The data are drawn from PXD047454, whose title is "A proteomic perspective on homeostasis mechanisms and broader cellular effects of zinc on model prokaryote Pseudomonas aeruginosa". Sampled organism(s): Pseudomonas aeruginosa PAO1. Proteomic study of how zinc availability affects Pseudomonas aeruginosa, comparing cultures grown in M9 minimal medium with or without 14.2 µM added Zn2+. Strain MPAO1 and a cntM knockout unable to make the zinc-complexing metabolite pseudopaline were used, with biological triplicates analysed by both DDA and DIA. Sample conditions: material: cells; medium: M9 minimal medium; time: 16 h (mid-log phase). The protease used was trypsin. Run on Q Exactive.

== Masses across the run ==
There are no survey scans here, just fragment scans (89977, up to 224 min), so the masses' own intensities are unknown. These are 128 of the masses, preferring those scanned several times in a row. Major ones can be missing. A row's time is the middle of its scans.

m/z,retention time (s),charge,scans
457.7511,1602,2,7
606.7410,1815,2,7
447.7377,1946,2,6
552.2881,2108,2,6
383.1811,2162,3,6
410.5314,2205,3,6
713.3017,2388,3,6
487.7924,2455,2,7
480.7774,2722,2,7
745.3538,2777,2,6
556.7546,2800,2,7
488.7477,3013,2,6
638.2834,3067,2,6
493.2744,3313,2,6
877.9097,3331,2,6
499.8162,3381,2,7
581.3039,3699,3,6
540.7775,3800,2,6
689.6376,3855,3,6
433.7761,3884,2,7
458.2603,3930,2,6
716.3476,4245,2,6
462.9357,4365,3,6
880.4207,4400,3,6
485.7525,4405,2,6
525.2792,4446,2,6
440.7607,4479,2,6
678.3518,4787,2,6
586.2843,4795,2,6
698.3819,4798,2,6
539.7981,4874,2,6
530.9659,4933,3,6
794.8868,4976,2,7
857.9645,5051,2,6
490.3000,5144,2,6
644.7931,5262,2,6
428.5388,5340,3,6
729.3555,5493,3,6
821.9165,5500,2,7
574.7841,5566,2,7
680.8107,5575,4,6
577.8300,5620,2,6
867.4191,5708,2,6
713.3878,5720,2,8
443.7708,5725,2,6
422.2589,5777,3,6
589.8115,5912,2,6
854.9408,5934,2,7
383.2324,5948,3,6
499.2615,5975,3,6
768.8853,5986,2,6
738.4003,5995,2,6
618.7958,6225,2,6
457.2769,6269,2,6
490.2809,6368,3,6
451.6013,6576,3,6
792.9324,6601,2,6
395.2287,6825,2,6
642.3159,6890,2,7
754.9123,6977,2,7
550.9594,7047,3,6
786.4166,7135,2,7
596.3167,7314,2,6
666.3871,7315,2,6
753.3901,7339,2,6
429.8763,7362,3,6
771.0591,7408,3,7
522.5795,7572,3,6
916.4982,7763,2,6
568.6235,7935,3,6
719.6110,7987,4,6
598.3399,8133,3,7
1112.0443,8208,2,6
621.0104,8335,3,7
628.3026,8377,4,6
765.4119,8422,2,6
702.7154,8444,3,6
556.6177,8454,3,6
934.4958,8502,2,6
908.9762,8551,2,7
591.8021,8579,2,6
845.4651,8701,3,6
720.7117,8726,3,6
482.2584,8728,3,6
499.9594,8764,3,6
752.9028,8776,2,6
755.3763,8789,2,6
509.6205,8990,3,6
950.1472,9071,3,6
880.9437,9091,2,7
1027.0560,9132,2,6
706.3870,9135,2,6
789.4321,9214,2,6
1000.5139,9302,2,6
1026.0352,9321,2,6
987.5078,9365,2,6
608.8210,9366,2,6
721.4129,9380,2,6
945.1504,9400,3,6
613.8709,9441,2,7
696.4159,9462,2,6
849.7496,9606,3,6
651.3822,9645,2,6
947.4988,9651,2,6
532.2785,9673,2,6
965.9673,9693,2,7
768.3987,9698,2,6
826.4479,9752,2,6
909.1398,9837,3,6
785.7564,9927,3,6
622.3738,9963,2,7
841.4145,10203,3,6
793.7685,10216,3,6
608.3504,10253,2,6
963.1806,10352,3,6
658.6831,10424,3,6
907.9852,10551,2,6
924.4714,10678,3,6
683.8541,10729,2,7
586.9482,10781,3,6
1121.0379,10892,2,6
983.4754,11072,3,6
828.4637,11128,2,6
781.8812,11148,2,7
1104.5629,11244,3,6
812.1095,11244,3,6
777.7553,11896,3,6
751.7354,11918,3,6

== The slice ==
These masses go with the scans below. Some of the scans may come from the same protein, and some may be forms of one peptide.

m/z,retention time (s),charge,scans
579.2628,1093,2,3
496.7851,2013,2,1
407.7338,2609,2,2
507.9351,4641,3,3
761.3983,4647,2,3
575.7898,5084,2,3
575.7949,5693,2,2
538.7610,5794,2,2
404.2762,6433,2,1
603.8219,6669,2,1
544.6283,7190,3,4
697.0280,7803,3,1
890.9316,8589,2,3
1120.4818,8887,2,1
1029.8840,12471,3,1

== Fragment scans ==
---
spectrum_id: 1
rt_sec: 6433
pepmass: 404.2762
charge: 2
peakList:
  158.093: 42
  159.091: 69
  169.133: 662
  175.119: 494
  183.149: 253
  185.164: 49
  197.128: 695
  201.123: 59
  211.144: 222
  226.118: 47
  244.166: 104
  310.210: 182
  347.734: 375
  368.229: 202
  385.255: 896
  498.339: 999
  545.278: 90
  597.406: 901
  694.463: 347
Annotated peaks: y1 +R (175.119) | y3 +PI (385.255) | y4 +I (498.339) | y5 +V (597.406) | y6 +P (694.463) | y6^2+ (347.734) | b2 +LP (211.144) | b3 +V (310.210) | y1-NH3 (158.093) | y3-NH3 (368.229) | a2 (183.149) | internal-PV-CO (169.133) | internal-PV (197.128)
Potential peptides:
- LPVIPIR | probable
- LPVLPLR | unlikely
The I/L forms fit the peaks equally well.

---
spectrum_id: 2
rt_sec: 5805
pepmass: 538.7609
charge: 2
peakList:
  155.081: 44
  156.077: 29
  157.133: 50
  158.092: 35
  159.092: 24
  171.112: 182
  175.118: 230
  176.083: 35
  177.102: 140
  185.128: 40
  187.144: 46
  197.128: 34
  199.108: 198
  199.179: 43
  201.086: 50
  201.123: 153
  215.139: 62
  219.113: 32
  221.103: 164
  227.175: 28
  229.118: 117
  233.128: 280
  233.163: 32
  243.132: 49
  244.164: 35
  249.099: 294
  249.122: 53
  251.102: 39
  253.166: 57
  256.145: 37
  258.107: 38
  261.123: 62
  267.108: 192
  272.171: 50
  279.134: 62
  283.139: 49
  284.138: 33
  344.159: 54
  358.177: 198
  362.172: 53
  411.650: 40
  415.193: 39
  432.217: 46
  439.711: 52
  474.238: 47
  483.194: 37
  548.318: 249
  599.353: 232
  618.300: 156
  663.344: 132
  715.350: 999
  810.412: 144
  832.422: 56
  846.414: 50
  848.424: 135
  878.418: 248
Annotated peaks: y1 +R (175.118) | y3 +QE (432.217) | y4 +W (618.300) | y5 +P (715.350) | y5^2+ (358.177) | y6 +Y (878.418) | y6^2+ (439.711) | b2 +TP (199.108) | b3 +Y (362.172) | y1-NH3 (158.092) | y3-NH3 (415.193) | b3-H2O (344.159) | a2 (171.112) | internal-PY-CO (233.128) | internal-PW-CO (256.145) | internal-QE (258.107) | internal-PY (261.123) | internal-PW (284.138) | immonium W (159.092)
Potential peptides:
- TPYPWQER | confident

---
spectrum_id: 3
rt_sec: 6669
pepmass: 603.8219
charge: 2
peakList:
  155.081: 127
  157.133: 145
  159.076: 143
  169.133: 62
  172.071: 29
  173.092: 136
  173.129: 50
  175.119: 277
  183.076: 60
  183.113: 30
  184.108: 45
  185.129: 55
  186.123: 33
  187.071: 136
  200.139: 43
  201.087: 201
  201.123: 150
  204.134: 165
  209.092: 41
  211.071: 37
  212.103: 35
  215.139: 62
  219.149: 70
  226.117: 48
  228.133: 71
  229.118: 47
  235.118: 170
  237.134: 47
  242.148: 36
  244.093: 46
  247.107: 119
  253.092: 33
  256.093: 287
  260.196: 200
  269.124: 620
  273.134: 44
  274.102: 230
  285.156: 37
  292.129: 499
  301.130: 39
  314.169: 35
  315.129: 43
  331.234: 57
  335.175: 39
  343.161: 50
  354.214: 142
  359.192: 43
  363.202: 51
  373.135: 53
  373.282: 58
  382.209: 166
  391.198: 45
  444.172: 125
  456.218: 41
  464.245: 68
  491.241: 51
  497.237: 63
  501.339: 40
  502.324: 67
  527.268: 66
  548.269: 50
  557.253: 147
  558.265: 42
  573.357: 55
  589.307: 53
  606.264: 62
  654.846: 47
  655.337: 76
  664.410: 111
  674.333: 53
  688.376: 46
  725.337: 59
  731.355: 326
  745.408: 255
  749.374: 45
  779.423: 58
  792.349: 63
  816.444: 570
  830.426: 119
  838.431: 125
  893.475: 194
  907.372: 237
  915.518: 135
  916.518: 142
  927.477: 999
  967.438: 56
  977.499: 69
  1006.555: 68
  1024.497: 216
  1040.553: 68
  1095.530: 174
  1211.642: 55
Annotated peaks: y2 +LK (260.196) | y3 +I (373.282) | y4 +E (502.324) | y5 +A (573.357) | y6 +D (688.376) | y7 +G (745.408) | y8 +A (816.444) | y9 +V (915.518) | b3 +SGF (292.129) | b4 +V (391.198) | a4 (363.202) | y9 isotope (916.518)
Potential peptides:
- SGFVAGDAEILK | confident
Probable second peptide in the scan: ASDLNPGNLPVGFSQHR, charge 3, m/z 603.64; its peaks: b2 (159.076) | y1 (175.119) | b3 (274.102) | y4 (527.268) | y5 (674.333) | y6 (731.355) | y7 (830.426) | y8 (927.477)

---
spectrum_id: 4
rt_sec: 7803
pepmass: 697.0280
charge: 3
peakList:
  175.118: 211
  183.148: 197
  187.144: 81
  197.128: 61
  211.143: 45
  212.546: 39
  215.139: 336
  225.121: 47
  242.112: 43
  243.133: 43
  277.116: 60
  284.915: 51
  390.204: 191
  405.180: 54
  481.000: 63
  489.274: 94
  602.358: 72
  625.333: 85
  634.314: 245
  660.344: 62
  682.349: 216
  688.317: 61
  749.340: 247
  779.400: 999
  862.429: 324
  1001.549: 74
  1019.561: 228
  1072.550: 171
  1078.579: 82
Annotated peaks: y1 +R (175.118) | y5 (625.333) | y6 +G (682.349) | y7 +P (779.400) | y9^2+ +VV (489.274) | y10 +T (1078.579) | b2 +EL (243.133) | b3 +F (390.204) | b2-H2O (225.121) | a2 (215.139) | internal-VP (197.128) | internal-PGS (242.112) | internal-FE (277.116)
Potential peptides:
- ELFEQQHVTVVPGSYLSR | probable

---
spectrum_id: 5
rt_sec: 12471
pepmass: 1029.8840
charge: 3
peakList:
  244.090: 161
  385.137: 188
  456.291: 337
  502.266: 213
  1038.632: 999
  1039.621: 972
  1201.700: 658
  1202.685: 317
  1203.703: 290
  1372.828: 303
Annotated peaks: y4 (456.291) | y10 (1038.632) | y11 +Y (1201.700) | internal-EN (244.090) | internal-PSFVA (502.266)
Potential peptides:
- SPSFVAETLAENLDQLAVYPTTLGLPALR via the M+1 peak | possible

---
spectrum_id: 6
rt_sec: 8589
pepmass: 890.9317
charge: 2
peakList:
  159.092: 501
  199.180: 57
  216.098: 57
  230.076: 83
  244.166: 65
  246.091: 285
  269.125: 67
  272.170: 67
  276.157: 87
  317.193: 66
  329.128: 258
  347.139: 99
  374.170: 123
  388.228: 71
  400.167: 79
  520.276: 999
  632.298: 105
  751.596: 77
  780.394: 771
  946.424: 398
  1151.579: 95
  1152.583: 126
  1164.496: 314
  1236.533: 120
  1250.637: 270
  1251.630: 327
Annotated peaks: y2 +EK (276.157) | y4 +PF (520.276) | y6 +PY (780.394) | b2 +MN (246.091) | b3 +T (347.139) | b3-H2O (329.128) | b4-H2O (400.167) | internal-NT (216.098) | internal-DN (230.076) | internal-PFE (374.170)
Potential peptides:
- MNTALDNLQPYPFEK | probable

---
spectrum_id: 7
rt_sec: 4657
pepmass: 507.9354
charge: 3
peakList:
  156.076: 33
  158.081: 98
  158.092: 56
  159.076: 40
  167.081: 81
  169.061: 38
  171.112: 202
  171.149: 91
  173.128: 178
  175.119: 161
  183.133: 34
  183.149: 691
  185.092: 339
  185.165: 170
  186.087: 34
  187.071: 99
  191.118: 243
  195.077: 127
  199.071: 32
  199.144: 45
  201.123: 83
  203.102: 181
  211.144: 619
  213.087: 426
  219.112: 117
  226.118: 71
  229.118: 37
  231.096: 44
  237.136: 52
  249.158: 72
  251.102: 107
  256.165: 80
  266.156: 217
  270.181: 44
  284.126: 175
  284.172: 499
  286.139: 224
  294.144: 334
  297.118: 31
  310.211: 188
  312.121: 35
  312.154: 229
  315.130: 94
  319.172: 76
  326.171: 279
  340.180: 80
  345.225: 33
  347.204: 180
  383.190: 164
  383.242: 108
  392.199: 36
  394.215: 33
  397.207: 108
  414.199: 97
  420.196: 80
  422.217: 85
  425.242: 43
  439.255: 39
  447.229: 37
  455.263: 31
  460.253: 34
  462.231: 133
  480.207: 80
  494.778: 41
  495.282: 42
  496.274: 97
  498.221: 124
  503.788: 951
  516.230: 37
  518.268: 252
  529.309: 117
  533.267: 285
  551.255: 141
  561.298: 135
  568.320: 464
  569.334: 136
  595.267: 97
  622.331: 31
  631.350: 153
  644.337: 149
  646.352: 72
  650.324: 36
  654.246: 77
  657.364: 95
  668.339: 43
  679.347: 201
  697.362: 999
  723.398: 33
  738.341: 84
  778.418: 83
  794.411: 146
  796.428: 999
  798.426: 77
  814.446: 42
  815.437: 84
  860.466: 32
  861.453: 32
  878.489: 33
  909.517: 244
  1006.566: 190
Annotated peaks: y2 +HK (284.172) | y3 +V (383.242) | y5 +GQ (568.320) | y6 +E (697.362) | y7 +V (796.428) | y8 +L (909.517) | y8^2+ (455.263) | y9 +P (1006.566) | y9^2+ (503.788) | y10^2+ +D (561.298) | y12^2+ +VA (646.352) | b2 +ET (231.096) | b5 +VAD (516.230) | y6-H2O (679.347) | y6-H2O^2+ (340.180) | y7-H2O (778.418) | y9-H2O^2+ (494.778) | y9-NH3^2+ (495.282) | b2-H2O (213.087) | b3-H2O (312.154) | b4-H2O (383.190) | b5-H2O (498.221) | b6-H2O (595.267) | a2 (203.102) | internal-GQ-CO (158.092) | internal-AD-CO (159.076) | internal-VA (171.112) | internal-TV-CO (173.128) | internal-PL-CO (183.149) | internal-GQ (186.087) | internal-AD (187.071) | internal-TV (201.123) | internal-PL (211.144) | internal-VE (229.118) | internal-VH (237.136) | internal-ADP (284.126) | internal-VAD (286.139) | internal-EGQ-H2O (297.118) | internal-PLV (310.211) | internal-EGQ (315.130) | internal-DPL (326.171) | internal-ADPL (397.207) | internal-VEGQ (414.199) | internal-GQVH (422.217) | internal-DPLV (425.242) | internal-PLVE (439.255) | internal-PLVEG (496.274)
Potential peptides:
- ETVADPLVEGQVHK | confident

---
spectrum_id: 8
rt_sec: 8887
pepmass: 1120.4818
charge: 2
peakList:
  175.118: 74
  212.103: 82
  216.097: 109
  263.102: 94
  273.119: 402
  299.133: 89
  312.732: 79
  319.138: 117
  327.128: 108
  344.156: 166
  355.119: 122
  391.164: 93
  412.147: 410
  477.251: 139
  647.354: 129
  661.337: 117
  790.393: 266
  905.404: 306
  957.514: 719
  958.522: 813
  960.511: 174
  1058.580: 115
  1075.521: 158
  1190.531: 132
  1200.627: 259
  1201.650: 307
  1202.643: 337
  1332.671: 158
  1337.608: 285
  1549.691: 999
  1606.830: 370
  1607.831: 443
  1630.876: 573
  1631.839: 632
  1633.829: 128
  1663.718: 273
Annotated peaks: y1 +R (175.118) | y5 (661.337) | y6 +E (790.393) | y7 +D (905.404) | y9 +AV (1075.521) | y10 +D (1190.531) | y11 +F (1337.608) | y13 +PD (1549.691) | y14 +N (1663.718) | b3-H2O (355.119) | b4-H2O (412.147) | internal-NGF (319.138) | internal-NPD (327.128)
Potential peptides:
- EENGFNPDFDAVDEATWQR | confident

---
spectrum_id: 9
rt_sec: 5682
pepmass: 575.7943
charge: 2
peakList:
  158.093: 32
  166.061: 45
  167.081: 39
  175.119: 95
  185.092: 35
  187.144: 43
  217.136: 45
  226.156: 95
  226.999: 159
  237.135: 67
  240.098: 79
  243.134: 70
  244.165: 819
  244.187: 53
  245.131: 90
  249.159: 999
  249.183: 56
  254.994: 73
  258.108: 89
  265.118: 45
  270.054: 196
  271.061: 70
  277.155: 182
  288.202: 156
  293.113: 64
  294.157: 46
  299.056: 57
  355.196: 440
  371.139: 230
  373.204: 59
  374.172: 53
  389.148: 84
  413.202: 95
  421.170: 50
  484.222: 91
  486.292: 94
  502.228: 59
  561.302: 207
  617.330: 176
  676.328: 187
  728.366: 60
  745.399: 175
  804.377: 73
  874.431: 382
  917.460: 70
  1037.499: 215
Annotated peaks: y2 +PK (244.165) | y3 +E (373.204) | y4 +L (486.292) | y5 +M (617.330) | y6 +Q (745.399) | y7 +E (874.431) | y8 +Y (1037.499) | b2 +LY (277.155) | y2-H2O (226.156) | y3-H2O (355.196) | y6-NH3 (728.366) | a2 (249.159) | internal-ML-CO (217.136) | internal-EQ-H2O (240.098) | internal-LE (243.134) | internal-ML (245.131) | internal-EQ (258.108) | internal-YE-CO (265.118) | internal-YE (293.113) | internal-EQM-H2O (371.139) | internal-MLE (374.172) | internal-EQM (389.148) | internal-YEQ (421.170) | internal-EQML (502.228)
Potential peptides:
- LYEQMLEPK | confident

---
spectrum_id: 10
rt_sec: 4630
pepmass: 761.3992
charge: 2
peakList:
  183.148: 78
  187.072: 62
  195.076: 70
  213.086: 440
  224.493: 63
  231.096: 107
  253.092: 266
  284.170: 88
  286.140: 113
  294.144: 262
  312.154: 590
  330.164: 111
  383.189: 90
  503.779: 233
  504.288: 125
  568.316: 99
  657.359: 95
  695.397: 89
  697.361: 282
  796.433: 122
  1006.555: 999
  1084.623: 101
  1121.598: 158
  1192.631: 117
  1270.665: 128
Same neutral mass as scan 7, at another charge and at about the same time. Shared peaks include that scan's b2, y2, y5, y6, y7, y9 and y9^2+.
Annotated peaks: y2 +HK (284.170) | y5 +GQV (568.316) | y6 +E (697.361) | y7 +V (796.433) | y9 +PL (1006.555) | y9^2+ (503.779) | y10 +D (1121.598) | y11 +A (1192.631) | b2 +ET (231.096) | b3 +V (330.164) | b2-H2O (213.086) | b3-H2O (312.154) | b4-H2O (383.189) | internal-AD (187.072) | internal-VAD (286.140)
Potential peptides:
- ETVADPLVEGQVHK | confident

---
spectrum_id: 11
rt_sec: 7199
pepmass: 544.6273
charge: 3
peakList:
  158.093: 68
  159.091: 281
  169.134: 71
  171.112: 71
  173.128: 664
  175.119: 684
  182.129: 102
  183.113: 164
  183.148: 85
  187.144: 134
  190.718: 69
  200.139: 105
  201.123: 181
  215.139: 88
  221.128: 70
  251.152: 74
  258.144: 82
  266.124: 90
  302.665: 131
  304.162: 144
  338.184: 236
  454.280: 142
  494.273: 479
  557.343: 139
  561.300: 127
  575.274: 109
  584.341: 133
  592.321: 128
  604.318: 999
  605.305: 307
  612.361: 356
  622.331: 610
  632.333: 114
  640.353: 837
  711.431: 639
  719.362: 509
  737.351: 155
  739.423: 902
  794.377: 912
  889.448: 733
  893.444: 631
Annotated peaks: y1 +R (175.119) | y2 +Y (338.184) | y4 +GV (494.273) | y5 +Q (622.331) | y6 +D (737.351) | y7 +G (794.377) | y8 +V (893.444) | b4 (454.280) | b5 +W (640.353) | b6 +V (739.423) | y1-NH3 (158.093) | y5-NH3 (605.305) | b10-NH3^2+ (561.300) | a5 (612.361) | a6 (711.431) | internal-LS-CO (173.128) | internal-LS-H2O (183.113) | internal-LS (201.123) | immonium W (159.091)
Potential peptides:
- RPLSWVVGDQGVYR | confident

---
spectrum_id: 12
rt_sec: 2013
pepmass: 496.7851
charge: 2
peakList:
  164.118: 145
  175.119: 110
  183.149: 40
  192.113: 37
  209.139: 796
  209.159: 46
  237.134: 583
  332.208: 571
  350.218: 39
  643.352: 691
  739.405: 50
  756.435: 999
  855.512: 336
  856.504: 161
Annotated peaks: y1 +R (175.119) | y6 (643.352) | y7 +L (756.435) | y8 +V (855.512) | b2 +HV (237.134) | b3 +L (350.218) | y7-NH3 (739.405) | b3-H2O (332.208) | a2 (209.139)
Potential peptides:
- HVLPVNGTR | confident

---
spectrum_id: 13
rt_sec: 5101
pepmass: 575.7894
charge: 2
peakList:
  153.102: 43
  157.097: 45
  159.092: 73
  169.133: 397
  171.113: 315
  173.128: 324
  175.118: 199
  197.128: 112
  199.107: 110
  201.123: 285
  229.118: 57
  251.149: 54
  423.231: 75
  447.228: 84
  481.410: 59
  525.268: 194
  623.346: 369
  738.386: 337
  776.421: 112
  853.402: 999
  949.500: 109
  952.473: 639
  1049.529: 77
Annotated peaks: y1 +R (175.118) | y3 +FT (423.231) | y5 +TV (623.346) | y6 +D (738.386) | y7 +D (853.402) | y8 +V (952.473) | y9 +P (1049.529) | y9^2+ (525.268) | b2 +TP (199.107) | a2 (171.113) | internal-PV-CO (169.133) | internal-TV-CO (173.128) | internal-PV (197.128) | internal-TV (201.123)
Potential peptides:
- TPVDDTVFTR | confident

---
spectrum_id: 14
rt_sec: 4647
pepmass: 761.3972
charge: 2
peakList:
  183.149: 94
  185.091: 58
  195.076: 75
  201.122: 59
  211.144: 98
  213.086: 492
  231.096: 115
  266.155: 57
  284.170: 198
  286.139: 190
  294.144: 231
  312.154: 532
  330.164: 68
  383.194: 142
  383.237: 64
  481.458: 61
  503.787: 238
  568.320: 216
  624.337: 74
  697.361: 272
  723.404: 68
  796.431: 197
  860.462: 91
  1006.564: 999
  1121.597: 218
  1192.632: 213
Same precursor as scan 10 and at about the same time. Shared peaks include that scan's y2, y5, y6, y7, y9, y9^2+, y10 and y11.
Annotated peaks: y2 +HK (284.170) | y3 +V (383.237) | y5 +GQ (568.320) | y6 +E (697.361) | y7 +V (796.431) | y9 +PL (1006.564) | y9^2+ (503.787) | y10 +D (1121.597) | y11 +A (1192.632) | b2 +ET (231.096) | b3 +V (330.164) | b2-H2O (213.086) | b3-H2O (312.154) | b4-H2O (383.194) | internal-PL-CO (183.149) | internal-TV (201.122) | internal-PL (211.144) | internal-VAD (286.139) | internal-PLVEGQ (624.337)
Potential peptides:
- ETVADPLVEGQVHK | confident

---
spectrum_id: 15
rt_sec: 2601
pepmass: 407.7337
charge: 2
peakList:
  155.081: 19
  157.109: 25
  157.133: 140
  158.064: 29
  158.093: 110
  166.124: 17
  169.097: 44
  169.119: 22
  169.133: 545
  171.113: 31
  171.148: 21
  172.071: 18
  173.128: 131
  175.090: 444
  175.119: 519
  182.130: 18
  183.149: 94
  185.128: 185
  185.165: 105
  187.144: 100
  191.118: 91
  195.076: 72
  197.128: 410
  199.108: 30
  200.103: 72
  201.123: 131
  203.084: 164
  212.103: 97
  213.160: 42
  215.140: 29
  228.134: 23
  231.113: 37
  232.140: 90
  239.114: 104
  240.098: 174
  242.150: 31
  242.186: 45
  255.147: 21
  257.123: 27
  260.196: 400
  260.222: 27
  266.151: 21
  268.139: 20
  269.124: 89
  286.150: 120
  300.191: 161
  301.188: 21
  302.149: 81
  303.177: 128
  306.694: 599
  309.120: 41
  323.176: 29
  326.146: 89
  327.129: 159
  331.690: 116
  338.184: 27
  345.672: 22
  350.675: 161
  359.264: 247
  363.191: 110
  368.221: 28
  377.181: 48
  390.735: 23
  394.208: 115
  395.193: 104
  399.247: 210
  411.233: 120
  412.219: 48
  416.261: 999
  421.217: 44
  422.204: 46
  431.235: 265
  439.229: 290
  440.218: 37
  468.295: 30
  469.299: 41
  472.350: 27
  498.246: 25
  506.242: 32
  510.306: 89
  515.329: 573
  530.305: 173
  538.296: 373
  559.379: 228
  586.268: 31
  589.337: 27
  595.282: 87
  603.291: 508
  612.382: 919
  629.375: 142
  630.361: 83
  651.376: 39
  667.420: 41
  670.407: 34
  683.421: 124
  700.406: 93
Annotated peaks: y1 +R (175.119) | y2 +Q (303.177) | y3 +I (416.261) | y4 +V (515.329) | y5 +P (612.382) | y5^2+ (306.694) | y6 +A (683.421) | b2 +MA (203.084) | y1-H2O (157.109) | y1-NH3 (158.093) | y2-NH3 (286.150) | a2 (175.090)
Potential peptides:
- MAPVIQR | confident

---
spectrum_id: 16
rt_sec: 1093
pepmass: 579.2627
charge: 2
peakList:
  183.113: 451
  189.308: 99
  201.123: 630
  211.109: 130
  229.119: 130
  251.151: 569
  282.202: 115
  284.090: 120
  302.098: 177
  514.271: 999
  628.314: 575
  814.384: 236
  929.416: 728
Annotated peaks: y5 (514.271) | y6 +N (628.314) | y8 +GE (814.384) | y9 +D (929.416) | b2 +EV (229.119) | b2-H2O (211.109) | a2 (201.123) | internal-DGE-H2O (284.090) | internal-DGE (302.098)
Potential peptides:
- EVDGENPGANR | probable

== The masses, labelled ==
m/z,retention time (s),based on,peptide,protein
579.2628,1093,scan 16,EVDGENPGANR,Probable aminotransferase (Q9HXY0)
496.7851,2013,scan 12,HVLPVNGTR,Probable aminotransferase (Q9HXY0)
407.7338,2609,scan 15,MAPVIQR,nuoB
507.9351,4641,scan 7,ETVADPLVEGQVHK,nuoB
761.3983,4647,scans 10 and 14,ETVADPLVEGQVHK,nuoB
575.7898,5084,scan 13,TPVDDTVFTR,Probable aminotransferase (Q9HXY0)
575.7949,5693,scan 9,LYEQMLEPK,nuoB
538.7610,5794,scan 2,TPYPWQER,bioA
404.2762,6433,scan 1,LPVIPIR,bioA
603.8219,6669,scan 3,SGFVAGDAEILK,Probable aminotransferase (Q9HXY0)
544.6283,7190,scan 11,RPLSWVVGDQGVYR,nuoB
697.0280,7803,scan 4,ELFEQQHVTVVPGSYLSR,Probable aminotransferase (Q9HXY0)
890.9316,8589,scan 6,MNTALDNLQPYPFEK,Probable aminotransferase (Q9HXY0)
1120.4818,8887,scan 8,EENGFNPDFDAVDEATWQR,Probable aminotransferase (Q9HXY0)
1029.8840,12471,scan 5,SPSFVAETLAENLDQLAVYPTTLGLPALR via the M+1 peak (uncertain),"Probable aminotransferase (Q9HXY0), if the peptide is right"

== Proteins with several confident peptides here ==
- Scans 1 and 2: 2 peptides of Adenosylmethionine-8-amino-7-oxononanoate aminotransferase (bioA, Q9I693). These scans cover residues 28-34 and 390-397 of its 467 residues.
- Scans 3, 4, 6, 8, 12, 13 and 16: 7 peptides of Probable aminotransferase (PA3659, Q9HXY0). These scans cover residues 1-15, 94-102, 153-171, 259-270 and 338-376 of its 402 residues. Scan 5 may belong here too.
- Scans 7, 9, 10, 11, 14 and 15: 4 peptides of NADH-quinone oxidoreductase subunit B (nuoB, Q9I0K0). These scans cover residues 23-36, 111-126 and 186-199 of its 225 residues.